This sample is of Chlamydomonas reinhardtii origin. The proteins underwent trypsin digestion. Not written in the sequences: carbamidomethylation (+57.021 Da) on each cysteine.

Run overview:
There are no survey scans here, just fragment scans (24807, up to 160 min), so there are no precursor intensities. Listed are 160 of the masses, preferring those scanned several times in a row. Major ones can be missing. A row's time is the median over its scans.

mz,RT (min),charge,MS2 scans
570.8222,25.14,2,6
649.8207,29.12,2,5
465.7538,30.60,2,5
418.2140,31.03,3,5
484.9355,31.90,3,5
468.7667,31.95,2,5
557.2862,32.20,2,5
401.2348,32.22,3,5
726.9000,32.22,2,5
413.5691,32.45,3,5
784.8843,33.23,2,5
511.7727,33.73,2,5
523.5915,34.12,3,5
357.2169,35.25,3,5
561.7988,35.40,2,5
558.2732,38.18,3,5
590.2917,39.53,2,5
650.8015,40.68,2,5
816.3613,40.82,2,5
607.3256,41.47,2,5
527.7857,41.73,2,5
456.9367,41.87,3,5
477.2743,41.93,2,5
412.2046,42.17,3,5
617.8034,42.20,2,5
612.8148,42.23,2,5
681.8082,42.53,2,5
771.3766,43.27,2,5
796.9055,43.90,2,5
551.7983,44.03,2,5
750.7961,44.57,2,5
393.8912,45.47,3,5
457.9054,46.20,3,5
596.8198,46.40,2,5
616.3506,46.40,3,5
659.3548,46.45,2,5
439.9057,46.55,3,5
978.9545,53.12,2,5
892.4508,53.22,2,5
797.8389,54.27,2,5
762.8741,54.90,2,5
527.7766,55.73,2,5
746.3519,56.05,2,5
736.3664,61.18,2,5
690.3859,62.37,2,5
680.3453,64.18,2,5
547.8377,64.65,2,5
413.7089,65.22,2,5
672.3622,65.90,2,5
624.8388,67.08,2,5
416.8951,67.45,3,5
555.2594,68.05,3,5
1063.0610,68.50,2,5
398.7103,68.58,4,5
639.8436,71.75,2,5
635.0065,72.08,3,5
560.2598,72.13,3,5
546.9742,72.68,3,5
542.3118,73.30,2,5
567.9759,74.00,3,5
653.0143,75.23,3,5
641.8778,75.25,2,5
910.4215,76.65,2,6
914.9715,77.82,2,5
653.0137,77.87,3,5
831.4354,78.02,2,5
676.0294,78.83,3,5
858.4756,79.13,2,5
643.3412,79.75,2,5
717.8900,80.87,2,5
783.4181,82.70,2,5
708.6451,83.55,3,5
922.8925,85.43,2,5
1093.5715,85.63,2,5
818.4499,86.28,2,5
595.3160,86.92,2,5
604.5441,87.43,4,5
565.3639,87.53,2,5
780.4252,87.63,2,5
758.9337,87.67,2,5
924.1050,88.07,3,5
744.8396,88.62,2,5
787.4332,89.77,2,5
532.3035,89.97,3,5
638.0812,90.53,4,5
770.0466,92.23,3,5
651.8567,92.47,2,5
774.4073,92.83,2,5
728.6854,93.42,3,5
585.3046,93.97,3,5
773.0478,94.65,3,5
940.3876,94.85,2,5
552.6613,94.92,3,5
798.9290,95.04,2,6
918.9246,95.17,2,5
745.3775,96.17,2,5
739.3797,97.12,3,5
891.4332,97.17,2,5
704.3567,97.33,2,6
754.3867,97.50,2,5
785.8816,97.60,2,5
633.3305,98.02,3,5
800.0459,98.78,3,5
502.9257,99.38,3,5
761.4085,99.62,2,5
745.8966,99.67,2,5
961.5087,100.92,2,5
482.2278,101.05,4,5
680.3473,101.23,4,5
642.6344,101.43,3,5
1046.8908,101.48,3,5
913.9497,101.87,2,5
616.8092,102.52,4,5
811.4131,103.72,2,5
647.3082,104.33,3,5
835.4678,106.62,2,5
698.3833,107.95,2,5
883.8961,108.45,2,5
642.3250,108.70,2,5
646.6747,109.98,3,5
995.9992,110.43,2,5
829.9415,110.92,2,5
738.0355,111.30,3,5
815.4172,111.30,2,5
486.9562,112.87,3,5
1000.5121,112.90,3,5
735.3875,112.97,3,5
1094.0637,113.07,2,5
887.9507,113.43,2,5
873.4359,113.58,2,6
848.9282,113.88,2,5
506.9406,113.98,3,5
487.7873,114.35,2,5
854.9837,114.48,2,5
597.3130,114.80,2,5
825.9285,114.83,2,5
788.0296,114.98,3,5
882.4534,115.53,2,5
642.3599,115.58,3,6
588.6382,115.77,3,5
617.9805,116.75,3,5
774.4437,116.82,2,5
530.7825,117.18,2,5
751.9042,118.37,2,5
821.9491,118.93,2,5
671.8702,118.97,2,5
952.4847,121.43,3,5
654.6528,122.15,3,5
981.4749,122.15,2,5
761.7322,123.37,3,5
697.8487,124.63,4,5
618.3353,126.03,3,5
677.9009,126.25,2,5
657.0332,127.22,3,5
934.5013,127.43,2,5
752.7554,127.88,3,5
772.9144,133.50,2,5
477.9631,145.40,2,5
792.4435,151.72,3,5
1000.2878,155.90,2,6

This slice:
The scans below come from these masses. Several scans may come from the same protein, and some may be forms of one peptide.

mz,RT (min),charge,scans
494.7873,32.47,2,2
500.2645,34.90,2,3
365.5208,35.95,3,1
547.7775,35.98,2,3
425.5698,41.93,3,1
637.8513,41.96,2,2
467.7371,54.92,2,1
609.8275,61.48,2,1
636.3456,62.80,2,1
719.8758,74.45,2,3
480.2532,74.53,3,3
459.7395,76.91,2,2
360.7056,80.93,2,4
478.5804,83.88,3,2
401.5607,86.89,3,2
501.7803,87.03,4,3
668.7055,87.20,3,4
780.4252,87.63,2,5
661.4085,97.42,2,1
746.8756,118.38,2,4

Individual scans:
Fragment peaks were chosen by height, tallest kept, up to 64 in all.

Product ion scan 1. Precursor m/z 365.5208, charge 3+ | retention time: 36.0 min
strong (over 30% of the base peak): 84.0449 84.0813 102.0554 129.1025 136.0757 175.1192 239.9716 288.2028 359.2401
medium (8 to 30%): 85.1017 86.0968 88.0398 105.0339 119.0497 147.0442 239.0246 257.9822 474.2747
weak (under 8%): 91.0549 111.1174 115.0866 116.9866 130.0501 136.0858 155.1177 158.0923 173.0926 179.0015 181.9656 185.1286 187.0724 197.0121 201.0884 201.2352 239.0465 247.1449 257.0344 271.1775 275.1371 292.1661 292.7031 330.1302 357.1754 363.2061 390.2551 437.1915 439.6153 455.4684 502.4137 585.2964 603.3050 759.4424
Ion assignments: immonium E-H2O (84.0449) | immonium K-NH3 (84.0813) | immonium L/I (86.0968) | immonium D (88.0398) | immonium E (102.0554) | immonium Y (136.0757) | y1-NH3 (158.0923) | y1 (175.1192) | y2-NH3 (271.1775) | b2-NH3 (275.1371) | y2 (288.2028) | b2 (292.1661) | int AEE (330.1302) | y3 (359.2401) | b3 (363.2061) | y4 (474.2747) | y5-H2O (585.2964) | y5 (603.3050)
Plausible peptides:
1. YKAEEDALR - 0.98

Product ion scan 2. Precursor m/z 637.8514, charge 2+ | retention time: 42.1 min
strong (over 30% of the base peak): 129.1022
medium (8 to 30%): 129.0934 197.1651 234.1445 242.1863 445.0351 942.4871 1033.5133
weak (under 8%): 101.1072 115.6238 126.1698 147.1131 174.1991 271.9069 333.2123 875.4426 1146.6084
Ion assignments: a1 (101.1072) | y1-H2O (129.1022) | y1 (147.1131) | y2 (234.1445) | b2 (242.1863) | y3 (333.2123) | y8 (875.4426) | b9 (942.4871) | y10 (1033.5133) | y11 (1146.6084)
Plausible peptides:
1. KLSAGDQELVSK - 0.99

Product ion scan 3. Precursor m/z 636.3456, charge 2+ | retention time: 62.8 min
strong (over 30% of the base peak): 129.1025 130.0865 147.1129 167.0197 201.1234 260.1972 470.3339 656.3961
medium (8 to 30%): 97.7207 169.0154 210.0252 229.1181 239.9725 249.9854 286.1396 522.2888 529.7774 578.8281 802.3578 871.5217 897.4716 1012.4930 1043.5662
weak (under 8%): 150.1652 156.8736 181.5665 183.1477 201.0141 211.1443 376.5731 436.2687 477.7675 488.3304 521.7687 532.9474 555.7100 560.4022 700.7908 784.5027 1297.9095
Ion assignments: y1-H2O (129.1025) | y1-NH3 (130.0865) | y1 (147.1129) | int PL-CO (183.1477) | a2 (201.1234) | int PL (211.1443) | b2 (229.1181) | y2 (260.1972) | b3 (286.1396) | y8^2 (436.2687) | y4 (470.3339) | y10^2 (522.2888) | y11^2 (578.8281) | y6 (656.3961) | y7 (784.5027) | b8 (802.3578) | y8 (871.5217) | b10 (1012.4930) | y10 (1043.5662)
Plausible peptides:
1. DLGDSKGEPLLK - 0.99

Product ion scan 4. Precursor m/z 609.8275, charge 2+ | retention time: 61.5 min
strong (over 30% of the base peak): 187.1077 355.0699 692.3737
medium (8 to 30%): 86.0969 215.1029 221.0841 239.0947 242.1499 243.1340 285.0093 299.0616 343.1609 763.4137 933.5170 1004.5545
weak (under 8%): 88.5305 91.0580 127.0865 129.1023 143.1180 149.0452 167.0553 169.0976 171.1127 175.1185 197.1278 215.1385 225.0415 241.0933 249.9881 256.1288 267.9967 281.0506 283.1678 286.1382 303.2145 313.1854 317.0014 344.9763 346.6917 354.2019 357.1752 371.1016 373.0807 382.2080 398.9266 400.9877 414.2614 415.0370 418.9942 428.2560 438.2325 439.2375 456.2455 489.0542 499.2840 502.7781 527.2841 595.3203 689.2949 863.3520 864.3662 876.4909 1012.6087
Ion assignments: immonium L/I (86.0969) | int VA-CO (143.1180) | int AP (169.0976) | int VA (171.1127) | y1 (175.1185) | a2 (187.1077) | b2 (215.1029) | int AGL (242.1499) | b3 (286.1382) | y2 (303.2145) | int AGLA (313.1854) | b4 (343.1609) | y5^2 (346.6917) | y6^2 (382.2080) | b5-H2O (438.2325) | b5 (456.2455) | y9^2 (502.7781) | b6 (527.2841) | y4 (595.3203) | y5 (692.3737) | y6 (763.4137) | y7 (876.4909) | y8 (933.5170) | y9 (1004.5545)
Plausible peptides:
1. DVAGLAPYEKR - 0.99

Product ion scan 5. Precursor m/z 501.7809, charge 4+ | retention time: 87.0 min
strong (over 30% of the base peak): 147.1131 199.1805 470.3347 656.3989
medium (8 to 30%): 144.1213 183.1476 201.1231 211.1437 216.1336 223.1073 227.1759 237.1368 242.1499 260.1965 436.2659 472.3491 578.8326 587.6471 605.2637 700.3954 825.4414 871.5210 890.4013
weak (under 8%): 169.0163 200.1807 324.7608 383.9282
Relative to scan 3, the neutral mass is about 732.42 Da heavier. Shared peaks include scan 3's y1, y2, y4, y6, y8, y8^2 and y11^2.
Ion assignments: y1 (147.1131) | int PL-CO (183.1476) | a2 (199.1805) | int PL (211.1437) | int SK (216.1336) | b2 (227.1759) | int LQ (242.1499) | y2 (260.1965) | y8^2 (436.2659) | y4 (470.3347) | y11^2 (578.8326) | y6 (656.3989) | y13^2 (700.3954) | y15^2 (825.4414) | y8 (871.5210)
Plausible peptides:
1. LLQSYKDLGDSKGEPLLK - 0.99

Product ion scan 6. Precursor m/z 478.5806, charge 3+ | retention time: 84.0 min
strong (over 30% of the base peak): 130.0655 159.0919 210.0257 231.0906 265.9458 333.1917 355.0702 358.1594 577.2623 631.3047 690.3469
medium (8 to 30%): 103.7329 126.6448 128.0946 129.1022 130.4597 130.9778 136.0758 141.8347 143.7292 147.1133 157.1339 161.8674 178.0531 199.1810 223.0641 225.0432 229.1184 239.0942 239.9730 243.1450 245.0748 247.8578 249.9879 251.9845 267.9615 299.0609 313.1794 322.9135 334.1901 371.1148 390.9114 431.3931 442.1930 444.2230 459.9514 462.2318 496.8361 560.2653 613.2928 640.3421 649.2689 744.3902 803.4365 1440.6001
Ion assignments: y1-H2O (129.1022) | y1 (147.1133) | immonium W (159.0919) | int LD (229.1184) | b2 (243.1450) | int DE (245.0748) | y2 (333.1917) | int LDE (358.1594) | b4-NH3 (442.1930) | y3-H2O (444.2230) | y3 (462.2318) | b5 (560.2653) | y4 (577.2623) | b6-H2O (613.2928) | b6 (631.3047) | y5 (690.3469) | b7 (744.3902) | y6 (803.4365)
Plausible peptides:
1. NKESTALLDEWK - 0.99

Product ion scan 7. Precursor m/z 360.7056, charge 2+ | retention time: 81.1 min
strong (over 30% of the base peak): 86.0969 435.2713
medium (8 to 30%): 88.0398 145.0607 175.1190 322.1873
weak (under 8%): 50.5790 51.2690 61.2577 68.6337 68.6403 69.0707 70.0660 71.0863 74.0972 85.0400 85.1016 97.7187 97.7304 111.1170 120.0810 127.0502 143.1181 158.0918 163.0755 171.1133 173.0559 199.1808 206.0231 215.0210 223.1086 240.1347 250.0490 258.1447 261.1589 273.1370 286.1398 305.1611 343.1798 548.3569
Ion assignments: none
Plausible peptides: none found

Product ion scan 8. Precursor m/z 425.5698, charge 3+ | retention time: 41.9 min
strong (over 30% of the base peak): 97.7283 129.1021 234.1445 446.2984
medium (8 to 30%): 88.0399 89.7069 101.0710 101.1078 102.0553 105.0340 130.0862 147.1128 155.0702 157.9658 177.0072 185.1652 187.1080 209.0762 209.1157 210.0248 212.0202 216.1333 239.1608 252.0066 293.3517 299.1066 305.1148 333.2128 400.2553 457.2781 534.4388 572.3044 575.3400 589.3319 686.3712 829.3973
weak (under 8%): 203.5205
The same neutral mass as scan 2, at another charge and at about the same time. Recurring here: scan 2's y1, y2 and y3.
Ion assignments: immonium D (88.0399) | immonium Q (101.0710) | a1 (101.1078) | immonium E (102.0553) | y1-H2O (129.1021) | y1-NH3 (130.0862) | y1 (147.1128) | int VS (187.1080) | y2-H2O (216.1333) | y2 (234.1445) | y3 (333.2128) | b4 (400.2553) | y4 (446.2984) | b5 (457.2781) | b6 (572.3044) | y5 (575.3400) | y6-NH3 (686.3712) | b8 (829.3973)
Plausible peptides:
1. KLSAGDQELVSK - 0.99

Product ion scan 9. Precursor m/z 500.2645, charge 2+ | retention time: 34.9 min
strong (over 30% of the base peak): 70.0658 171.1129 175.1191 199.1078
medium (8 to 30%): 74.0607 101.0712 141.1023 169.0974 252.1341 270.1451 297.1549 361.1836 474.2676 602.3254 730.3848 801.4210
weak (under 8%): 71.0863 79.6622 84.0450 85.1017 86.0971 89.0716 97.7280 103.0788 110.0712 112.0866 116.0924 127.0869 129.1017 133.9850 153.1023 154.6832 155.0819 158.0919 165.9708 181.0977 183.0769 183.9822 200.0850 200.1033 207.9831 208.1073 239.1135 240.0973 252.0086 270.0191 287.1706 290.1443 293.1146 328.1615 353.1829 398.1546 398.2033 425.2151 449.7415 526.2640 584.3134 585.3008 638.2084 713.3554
Ion assignments: immonium P (70.0658) | a1 (74.0607) | immonium Q-NH3 (84.0450) | immonium L/I (86.0971) | immonium Q (101.0712) | immonium R-NH3 (112.0866) | int PA-CO (141.1023) | y1-NH3 (158.0919) | int PA (169.0974) | a2 (171.1129) | y1 (175.1191) | b2-H2O (181.0977) | b2 (199.1078) | int AQ (200.1033) | b3-H2O (252.1341) | b3 (270.1451) | y2 (290.1443) | int PAQ (297.1549) | int AQQ (328.1615) | y3 (361.1836) | b4 (398.2033) | int PAQQ (425.2151) | y8^2 (449.7415) | y4 (474.2676) | b5 (526.2640) | y5-H2O (584.3134) | y5-NH3 (585.3008) | y5 (602.3254) | y6-NH3 (713.3554) | y6 (730.3848) | y7 (801.4210)
Plausible peptides:
1. TPAQQIADR - 0.99

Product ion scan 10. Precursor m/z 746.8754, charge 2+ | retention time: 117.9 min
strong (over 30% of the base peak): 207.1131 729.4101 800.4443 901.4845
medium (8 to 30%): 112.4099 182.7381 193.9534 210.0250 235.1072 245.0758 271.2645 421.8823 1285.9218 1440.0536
Ion assignments: a2 (207.1131) | b2 (235.1072) | int ED (245.0758) | y6 (729.4101) | y7 (800.4443) | y8 (901.4845)
Plausible peptides:
1. SFEDLTAPVPNFR - 0.90

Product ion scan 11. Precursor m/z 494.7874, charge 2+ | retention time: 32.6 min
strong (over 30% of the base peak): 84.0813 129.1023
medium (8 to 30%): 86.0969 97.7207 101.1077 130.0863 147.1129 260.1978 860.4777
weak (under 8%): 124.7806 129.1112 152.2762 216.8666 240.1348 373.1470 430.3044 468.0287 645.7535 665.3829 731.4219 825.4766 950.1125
Ion assignments: immonium K-NH3 (84.0813) | immonium L/I (86.0969) | a1 (101.1077) | y1-H2O (129.1023) | y1-NH3 (130.0863) | y1 (147.1129) | b2-H2O (240.1348) | y2 (260.1978) | y4 (430.3044) | y7 (731.4219) | y8 (860.4777)
Plausible peptides:
1. KEATEGLLK - 0.99

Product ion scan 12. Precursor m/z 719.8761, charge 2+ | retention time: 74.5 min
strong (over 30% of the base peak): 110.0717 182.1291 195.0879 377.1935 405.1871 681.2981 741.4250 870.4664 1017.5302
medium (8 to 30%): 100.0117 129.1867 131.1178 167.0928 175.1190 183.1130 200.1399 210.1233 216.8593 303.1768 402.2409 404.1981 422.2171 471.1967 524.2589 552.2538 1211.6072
Ion assignments: immonium H (110.0717) | int GH-CO (167.0928) | y1 (175.1190) | int GH (195.0879) | a2 (200.1399) | b2-H2O (210.1233) | y3 (303.1768) | y4 (402.2409) | b4-H2O (404.1981) | b4-NH3 (405.1871) | b4 (422.2171) | int GHFE (471.1967) | b5-NH3 (552.2538) | b6-NH3 (681.2981) | y7 (741.4250) | y8 (870.4664) | y9 (1017.5302) | y11 (1211.6072)
Plausible peptides:
1. QVGHFEPELVAGR - 0.99

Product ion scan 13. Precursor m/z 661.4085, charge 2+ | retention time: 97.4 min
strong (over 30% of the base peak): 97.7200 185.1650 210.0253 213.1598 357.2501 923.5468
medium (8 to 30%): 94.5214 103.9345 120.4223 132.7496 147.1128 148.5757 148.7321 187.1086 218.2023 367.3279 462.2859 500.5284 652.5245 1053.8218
Ion assignments: y1 (147.1128) | a2 (185.1650) | int VS (187.1086) | b2 (213.1598) | y3 (357.2501) | y9^2 (462.2859)
Plausible peptides:
1. VLVSPEVAAVPLK - 0.80

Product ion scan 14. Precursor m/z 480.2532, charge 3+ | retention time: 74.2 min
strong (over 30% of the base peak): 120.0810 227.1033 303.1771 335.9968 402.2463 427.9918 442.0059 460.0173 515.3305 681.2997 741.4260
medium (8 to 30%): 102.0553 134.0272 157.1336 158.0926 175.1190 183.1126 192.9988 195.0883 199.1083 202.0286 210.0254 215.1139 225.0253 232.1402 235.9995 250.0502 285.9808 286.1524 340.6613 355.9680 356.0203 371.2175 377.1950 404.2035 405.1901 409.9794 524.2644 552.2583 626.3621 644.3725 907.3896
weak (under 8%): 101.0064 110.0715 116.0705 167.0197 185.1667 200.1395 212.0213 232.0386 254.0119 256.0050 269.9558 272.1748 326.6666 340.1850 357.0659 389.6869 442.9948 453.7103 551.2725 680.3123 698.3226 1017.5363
Same neutral mass as scan 12, at another charge and at about the same time. Shared peaks include scan 12's y1, y3, y4, y7 and y9.
Ion assignments: immonium E (102.0553) | immonium H (110.0715) | immonium F (120.0810) | y1-NH3 (158.0926) | y1 (175.1190) | int GH (195.0883) | int EP-CO (199.1083) | a2 (200.1395) | y2-NH3 (215.1139) | int EP (227.1033) | y2 (232.1402) | y3-NH3 (286.1524) | y3 (303.1771) | int PEL (340.1850) | b6-H2O^2 (340.6613) | y7^2 (371.2175) | y4 (402.2463) | b4-H2O (404.2035) | b4-NH3 (405.1901) | b8-H2O^2 (453.7103) | y5 (515.3305) | b5-H2O (551.2725) | b5-NH3 (552.2583) | y6-H2O (626.3621) | y6 (644.3725) | b6-H2O (680.3123) | b6-NH3 (681.2997) | b6 (698.3226) | y7 (741.4260) | b8-NH3 (907.3896) | y9 (1017.5363)
Plausible peptides:
1. QVGHFEPELVAGR - 0.99

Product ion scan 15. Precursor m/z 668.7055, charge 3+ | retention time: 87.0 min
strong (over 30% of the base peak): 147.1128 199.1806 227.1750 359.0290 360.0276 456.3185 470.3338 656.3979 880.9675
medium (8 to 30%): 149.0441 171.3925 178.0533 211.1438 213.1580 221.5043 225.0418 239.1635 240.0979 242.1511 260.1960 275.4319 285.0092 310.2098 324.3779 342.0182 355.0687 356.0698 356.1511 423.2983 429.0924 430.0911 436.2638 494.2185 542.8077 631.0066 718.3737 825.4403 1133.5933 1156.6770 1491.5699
The same neutral mass as scan 5, in a different charge state and at about the same time. Recurring here: that scan's b2, y1, y2, y4, y6, y8^2 and y15^2.
Ion assignments: y1 (147.1128) | a2 (199.1806) | int PL (211.1438) | b2 (227.1750) | int LQ (242.1511) | y2 (260.1960) | y8^2 (436.2638) | y4 (470.3338) | y17^3 (631.0066) | y6 (656.3979) | y15^2 (825.4403) | b10 (1133.5933)
Plausible peptides:
1. LLQSYKDLGDSKGEPLLK - 0.90

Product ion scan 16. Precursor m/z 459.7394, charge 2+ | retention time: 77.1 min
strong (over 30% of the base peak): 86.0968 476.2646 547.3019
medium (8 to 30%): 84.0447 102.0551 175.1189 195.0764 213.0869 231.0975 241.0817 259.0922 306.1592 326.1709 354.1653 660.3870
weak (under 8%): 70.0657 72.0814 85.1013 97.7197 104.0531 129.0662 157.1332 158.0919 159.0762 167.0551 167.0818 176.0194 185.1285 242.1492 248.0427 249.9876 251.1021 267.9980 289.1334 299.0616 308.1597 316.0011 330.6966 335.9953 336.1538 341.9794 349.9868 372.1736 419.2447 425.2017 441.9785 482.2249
Ion assignments: immonium E-H2O (84.0447) | immonium L/I (86.0968) | a1 (102.0551) | immonium M (104.0531) | int AG (129.0662) | int LA-CO (157.1332) | y1-NH3 (158.0919) | y1 (175.1189) | int LA (185.1285) | a2 (231.0975) | b2-H2O (241.0817) | int LAG (242.1492) | b2 (259.0922) | y2-NH3 (289.1334) | y2 (306.1592) | y6^2 (330.6966) | b3-H2O (354.1653) | b3 (372.1736) | y3 (419.2447) | b4-H2O (425.2017) | y4 (476.2646) | b5-H2O (482.2249) | y5 (547.3019) | y6 (660.3870)
Plausible peptides:
1. EELAGLMR - 0.99

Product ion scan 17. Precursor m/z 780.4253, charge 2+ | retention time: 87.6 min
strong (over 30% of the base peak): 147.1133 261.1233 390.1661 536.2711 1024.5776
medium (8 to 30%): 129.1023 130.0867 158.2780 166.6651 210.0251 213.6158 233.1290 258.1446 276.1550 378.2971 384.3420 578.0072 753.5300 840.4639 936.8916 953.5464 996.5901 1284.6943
Ion assignments: y1-H2O (129.1023) | y1-NH3 (130.0867) | y1 (147.1133) | int PY-CO (233.1290) | y2-H2O (258.1446) | int PY (261.1233) | y2 (276.1550) | int PYE (390.1661) | y4 (536.2711) | b8 (840.4639) | b9 (953.5464) | a10 (996.5901) | b10 (1024.5776) | b12 (1284.6943)
Plausible peptides:
1. EVIRDVAGLAPYEK - 0.90

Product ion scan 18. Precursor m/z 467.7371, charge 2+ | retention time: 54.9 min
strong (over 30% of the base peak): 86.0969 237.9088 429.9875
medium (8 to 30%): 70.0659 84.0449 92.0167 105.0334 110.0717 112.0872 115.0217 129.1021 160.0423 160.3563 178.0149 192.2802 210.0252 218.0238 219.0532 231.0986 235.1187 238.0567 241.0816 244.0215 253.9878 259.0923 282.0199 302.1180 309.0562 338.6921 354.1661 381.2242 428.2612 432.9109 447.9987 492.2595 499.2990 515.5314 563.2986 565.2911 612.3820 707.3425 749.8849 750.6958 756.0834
Against scan 16, this peptide measures about 16.00 Da heavier. Recurring here: that scan's b2. Moved by the same mass, divided by the ion's charge: scan 16's y4 to 492.2595, y5 to 563.2986, y6^2 to 338.6921.
Ion assignments: immonium E-H2O (84.0449) | immonium L/I (86.0969) | immonium R-NH3 (112.0872) | a2 (231.0986) | b2-H2O (241.0816) | b2 (259.0923) | y6^2 (338.6921) | b3-H2O (354.1661) | y4-CH4SO (428.2612) | y4 (492.2595) | y5-CH4SO (499.2990) | y5 (563.2986) | y6-CH4SO (612.3820)
Plausible peptides:
1. EELAGLM(ox)R - 0.90

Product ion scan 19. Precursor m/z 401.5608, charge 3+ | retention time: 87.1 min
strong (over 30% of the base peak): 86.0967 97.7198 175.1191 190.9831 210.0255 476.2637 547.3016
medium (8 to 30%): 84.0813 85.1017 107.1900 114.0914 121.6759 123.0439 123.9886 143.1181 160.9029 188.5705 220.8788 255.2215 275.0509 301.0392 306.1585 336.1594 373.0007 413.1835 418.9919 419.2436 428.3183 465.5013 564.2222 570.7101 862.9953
Compared with scan 16, the neutral mass is about 284.20 Da heavier. The peaks in common include that scan's y1, y2, y3, y4 and y5.
Ion assignments: immonium K-NH3 (84.0813) | immonium L/I (86.0967) | y1 (175.1191) | y2 (306.1585) | y3 (419.2436) | y4 (476.2637) | y5 (547.3016)
Plausible peptides:
1. KREELAGLMR - 0.99

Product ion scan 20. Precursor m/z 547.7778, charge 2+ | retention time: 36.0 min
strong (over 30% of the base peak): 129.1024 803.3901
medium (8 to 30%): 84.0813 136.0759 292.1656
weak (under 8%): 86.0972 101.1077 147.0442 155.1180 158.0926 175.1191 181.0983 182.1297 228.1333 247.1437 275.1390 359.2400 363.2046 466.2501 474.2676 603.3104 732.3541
The same neutral mass as scan 1, in a different charge state and at about the same time. Shared peaks include that scan's b2, b3, y1, y3, y4 and y5.
Ion assignments: immonium K-NH3 (84.0813) | immonium L/I (86.0972) | immonium K (101.1077) | immonium Y (136.0759) | y1-NH3 (158.0926) | y1 (175.1191) | b2-NH3 (275.1390) | b2 (292.1656) | y3 (359.2400) | b3 (363.2046) | y8^2 (466.2501) | y4 (474.2676) | y5 (603.3104) | y6 (732.3541) | y7 (803.3901)
Plausible peptides:
1. YKAEEDALR - 0.99

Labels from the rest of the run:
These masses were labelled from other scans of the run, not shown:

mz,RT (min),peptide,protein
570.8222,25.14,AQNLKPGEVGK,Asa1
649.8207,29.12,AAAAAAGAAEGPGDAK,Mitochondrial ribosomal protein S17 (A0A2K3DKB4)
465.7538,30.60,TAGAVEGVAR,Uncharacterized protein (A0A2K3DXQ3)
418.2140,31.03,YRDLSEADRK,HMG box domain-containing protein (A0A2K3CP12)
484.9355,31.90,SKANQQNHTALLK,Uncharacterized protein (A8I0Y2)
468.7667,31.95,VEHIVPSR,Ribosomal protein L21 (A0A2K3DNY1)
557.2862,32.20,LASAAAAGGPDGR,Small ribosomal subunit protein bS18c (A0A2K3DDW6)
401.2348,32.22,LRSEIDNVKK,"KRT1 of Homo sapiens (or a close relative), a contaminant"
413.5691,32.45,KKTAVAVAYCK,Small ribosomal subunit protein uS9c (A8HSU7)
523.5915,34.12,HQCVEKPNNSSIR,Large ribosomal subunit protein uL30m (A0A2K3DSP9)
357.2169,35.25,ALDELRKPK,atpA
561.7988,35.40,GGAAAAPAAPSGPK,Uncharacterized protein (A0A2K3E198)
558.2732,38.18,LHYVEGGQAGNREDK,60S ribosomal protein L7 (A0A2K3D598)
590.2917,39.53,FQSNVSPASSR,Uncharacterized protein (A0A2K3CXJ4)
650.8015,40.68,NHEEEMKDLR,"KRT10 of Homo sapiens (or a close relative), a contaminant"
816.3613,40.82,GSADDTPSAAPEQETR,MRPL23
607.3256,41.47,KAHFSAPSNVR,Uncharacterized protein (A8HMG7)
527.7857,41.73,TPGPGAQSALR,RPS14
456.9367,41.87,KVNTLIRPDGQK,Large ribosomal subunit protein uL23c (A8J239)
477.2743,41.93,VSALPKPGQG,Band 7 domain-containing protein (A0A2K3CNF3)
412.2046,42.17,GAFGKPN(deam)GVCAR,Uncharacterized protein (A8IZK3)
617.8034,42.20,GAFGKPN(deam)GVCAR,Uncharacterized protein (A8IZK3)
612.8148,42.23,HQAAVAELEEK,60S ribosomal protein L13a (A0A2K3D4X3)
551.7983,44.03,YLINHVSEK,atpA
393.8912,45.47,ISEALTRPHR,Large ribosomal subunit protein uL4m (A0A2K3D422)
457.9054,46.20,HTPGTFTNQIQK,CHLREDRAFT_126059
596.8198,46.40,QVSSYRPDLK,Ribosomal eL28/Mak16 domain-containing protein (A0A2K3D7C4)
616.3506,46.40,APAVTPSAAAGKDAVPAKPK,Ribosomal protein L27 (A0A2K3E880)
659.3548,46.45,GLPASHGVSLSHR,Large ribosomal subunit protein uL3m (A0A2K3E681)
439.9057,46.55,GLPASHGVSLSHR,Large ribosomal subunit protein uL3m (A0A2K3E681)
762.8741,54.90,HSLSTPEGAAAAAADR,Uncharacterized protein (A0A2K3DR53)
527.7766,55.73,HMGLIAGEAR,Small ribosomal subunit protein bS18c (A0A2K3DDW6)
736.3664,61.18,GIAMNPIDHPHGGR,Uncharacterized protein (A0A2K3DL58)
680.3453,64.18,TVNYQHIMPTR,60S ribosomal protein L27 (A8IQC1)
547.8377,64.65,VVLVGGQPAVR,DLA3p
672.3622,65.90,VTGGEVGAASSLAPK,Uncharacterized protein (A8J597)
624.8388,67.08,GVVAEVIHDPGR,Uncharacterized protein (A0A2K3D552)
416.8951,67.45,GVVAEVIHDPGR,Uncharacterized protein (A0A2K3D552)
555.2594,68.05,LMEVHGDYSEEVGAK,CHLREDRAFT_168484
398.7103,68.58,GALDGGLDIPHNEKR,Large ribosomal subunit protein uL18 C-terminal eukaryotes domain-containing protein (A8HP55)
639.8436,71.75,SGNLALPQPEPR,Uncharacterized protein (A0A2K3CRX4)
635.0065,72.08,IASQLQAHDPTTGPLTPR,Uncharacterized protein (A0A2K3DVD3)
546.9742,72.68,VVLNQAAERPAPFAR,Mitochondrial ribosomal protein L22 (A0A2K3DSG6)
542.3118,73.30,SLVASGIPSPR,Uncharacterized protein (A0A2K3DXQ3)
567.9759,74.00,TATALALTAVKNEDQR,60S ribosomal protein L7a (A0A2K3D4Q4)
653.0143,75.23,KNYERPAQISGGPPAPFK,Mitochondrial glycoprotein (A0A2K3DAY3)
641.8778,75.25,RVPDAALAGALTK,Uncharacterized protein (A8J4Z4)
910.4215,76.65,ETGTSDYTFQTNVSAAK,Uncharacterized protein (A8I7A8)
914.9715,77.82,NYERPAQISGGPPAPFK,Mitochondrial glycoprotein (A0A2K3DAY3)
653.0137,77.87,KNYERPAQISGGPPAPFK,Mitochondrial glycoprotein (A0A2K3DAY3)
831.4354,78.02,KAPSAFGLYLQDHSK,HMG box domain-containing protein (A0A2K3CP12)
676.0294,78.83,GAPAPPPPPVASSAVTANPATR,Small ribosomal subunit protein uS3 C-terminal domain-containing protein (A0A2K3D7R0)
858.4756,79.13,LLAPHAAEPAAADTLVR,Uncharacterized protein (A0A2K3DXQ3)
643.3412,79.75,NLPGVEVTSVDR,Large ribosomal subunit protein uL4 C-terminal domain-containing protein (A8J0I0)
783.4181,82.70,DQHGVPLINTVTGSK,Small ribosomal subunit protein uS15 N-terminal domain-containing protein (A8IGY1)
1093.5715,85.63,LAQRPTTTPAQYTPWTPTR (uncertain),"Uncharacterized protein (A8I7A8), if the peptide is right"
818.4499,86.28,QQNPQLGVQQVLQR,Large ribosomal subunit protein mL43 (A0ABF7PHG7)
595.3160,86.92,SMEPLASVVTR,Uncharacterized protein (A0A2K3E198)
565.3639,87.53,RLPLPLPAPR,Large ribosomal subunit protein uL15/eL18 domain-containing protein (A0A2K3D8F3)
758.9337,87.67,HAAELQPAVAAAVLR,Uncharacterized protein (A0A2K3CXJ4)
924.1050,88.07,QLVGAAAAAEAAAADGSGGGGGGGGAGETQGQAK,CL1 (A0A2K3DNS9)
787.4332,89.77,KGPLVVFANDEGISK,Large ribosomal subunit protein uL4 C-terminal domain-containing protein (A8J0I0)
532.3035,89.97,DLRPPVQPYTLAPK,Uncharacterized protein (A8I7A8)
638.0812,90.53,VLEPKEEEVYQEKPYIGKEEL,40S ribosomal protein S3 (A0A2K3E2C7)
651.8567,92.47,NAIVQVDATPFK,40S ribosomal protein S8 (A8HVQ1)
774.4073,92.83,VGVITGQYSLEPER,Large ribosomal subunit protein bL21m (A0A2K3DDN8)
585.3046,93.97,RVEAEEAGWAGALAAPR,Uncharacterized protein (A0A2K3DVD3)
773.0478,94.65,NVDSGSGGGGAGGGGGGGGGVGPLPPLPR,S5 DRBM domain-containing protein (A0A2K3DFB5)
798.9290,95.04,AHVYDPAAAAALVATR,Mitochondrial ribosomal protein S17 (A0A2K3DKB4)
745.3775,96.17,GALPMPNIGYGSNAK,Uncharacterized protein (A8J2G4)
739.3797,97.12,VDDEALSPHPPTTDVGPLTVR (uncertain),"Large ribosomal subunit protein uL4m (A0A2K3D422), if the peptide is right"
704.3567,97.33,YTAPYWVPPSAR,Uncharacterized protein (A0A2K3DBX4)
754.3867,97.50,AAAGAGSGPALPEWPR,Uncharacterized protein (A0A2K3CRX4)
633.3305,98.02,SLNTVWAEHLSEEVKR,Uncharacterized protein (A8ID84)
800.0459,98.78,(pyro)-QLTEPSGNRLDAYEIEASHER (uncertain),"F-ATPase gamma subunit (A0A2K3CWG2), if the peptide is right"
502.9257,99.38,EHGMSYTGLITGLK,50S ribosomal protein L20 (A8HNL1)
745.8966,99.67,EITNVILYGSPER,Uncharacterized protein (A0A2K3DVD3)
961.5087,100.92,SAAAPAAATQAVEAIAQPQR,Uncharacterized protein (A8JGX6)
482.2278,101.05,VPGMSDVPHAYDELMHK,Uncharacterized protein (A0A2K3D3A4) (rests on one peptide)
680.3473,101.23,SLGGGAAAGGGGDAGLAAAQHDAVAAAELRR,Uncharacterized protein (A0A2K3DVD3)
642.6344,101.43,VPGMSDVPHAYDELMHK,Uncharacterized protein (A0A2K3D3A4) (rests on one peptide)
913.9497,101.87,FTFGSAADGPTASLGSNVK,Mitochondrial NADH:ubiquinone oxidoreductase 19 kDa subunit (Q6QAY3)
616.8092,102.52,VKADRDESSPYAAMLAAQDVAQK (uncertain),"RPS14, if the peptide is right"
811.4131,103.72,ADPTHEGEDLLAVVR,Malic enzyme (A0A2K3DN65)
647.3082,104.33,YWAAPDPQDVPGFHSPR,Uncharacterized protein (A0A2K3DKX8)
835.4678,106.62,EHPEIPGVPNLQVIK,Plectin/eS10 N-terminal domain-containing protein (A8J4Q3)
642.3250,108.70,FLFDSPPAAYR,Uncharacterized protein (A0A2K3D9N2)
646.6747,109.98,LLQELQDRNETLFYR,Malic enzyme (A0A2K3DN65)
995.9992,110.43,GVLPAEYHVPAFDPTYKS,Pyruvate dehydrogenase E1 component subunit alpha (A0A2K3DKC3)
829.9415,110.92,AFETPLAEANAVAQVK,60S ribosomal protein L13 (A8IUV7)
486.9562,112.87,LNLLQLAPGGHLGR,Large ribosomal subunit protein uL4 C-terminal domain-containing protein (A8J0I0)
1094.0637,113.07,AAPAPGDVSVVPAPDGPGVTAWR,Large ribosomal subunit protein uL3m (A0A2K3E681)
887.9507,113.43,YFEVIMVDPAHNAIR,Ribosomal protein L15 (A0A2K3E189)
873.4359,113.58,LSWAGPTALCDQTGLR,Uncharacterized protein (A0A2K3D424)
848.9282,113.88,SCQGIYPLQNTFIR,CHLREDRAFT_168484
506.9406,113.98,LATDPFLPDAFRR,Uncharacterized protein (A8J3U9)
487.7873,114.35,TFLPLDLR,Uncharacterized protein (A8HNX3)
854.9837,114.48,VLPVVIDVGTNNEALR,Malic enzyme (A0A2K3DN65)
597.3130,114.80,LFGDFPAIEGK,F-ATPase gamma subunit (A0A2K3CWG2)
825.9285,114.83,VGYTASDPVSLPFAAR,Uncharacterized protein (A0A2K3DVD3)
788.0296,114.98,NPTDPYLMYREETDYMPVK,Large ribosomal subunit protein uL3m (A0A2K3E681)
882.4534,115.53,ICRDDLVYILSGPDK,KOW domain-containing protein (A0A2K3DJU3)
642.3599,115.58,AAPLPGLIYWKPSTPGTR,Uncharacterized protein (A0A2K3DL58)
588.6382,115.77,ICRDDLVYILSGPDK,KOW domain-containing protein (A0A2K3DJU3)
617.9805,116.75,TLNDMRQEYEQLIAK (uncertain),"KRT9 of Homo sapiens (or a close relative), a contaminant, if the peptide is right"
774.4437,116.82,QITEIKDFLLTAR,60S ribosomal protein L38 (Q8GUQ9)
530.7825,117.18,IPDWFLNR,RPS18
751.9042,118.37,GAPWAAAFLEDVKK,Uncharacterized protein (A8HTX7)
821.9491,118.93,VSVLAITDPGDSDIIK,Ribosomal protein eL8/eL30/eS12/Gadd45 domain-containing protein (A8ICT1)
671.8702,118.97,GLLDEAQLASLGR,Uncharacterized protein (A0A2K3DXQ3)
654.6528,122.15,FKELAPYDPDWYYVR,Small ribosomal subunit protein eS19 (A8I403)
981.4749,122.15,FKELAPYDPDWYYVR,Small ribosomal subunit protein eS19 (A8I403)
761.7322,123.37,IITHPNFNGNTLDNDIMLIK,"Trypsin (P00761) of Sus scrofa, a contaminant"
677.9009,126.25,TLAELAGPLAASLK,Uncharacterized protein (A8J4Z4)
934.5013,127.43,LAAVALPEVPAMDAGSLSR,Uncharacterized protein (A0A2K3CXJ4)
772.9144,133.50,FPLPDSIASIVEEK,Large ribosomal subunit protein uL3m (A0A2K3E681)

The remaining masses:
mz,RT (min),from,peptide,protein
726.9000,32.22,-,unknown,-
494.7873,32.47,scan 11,KEATEGLLK,Asa1
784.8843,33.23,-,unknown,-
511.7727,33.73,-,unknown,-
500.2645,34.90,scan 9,TPAQQIADR,Asa1
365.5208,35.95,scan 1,YKAEEDALR,Asa1
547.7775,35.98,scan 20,YKAEEDALR,Asa1
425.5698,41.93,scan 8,KLSAGDQELVSK,Asa1
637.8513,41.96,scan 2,KLSAGDQELVSK,Asa1
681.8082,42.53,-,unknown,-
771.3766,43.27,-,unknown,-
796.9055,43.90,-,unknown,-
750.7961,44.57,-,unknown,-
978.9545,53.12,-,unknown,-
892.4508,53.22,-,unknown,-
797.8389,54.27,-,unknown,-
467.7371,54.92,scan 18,EELAGLM(ox)R,60S ribosomal protein L36 (A8JHU2)
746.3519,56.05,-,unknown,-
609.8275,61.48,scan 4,DVAGLAPYEKR,60S ribosomal protein L36 (A8JHU2)
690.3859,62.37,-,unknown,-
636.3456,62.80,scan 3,DLGDSKGEPLLK,Asa1
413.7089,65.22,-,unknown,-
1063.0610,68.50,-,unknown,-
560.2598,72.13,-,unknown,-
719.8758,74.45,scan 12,QVGHFEPELVAGR,Asa1
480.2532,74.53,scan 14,QVGHFEPELVAGR,Asa1
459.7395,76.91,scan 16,EELAGLMR,60S ribosomal protein L36 (A8JHU2)
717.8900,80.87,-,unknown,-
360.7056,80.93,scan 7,unknown,-
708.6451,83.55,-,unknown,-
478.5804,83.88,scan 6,NKESTALLDEWK,Asa1
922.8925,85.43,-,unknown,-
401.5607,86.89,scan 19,KREELAGLMR,60S ribosomal protein L36 (A8JHU2)
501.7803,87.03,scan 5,LLQSYKDLGDSKGEPLLK,Asa1
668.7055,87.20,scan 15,LLQSYKDLGDSKGEPLLK,Asa1
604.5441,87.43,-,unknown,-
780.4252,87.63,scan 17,EVIRDVAGLAPYEK,60S ribosomal protein L36 (A8JHU2)
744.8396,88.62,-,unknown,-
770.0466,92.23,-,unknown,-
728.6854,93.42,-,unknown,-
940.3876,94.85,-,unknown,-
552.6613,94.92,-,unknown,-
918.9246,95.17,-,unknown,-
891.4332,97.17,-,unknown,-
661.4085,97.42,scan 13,VLVSPEVAAVPLK (uncertain),"Asa1, if the peptide is right"
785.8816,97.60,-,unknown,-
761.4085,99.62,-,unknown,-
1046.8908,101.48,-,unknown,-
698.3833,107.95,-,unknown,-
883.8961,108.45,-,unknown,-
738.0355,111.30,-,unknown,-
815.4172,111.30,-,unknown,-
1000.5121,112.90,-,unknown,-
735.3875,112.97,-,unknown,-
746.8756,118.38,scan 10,SFEDLTAPVPNFR,Asa1
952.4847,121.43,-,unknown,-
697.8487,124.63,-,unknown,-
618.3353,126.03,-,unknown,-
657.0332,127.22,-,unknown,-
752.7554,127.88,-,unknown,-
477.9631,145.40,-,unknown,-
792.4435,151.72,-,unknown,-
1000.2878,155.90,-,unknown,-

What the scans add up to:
- Scans 1, 2, 3, 5, 6, 8, 9, 10, 11, 12, 14, 15 and 20: 9 peptides of ATP syntase-associated protein ASA1 (Asa1, Q85KI7). These scans cover residues 41-52, 55-81, 87-99, 185-196, 360-368, 390-398 and 562-574 of its 576 residues. Scan 13 may belong here too.
- Scans 4, 16, 17, 18 and 19: 4 peptides of 60S ribosomal protein L36 (CHLRE_12g484050v5, A8JHU2). These scans cover residues 41-55 and 85-94 of its 98 residues.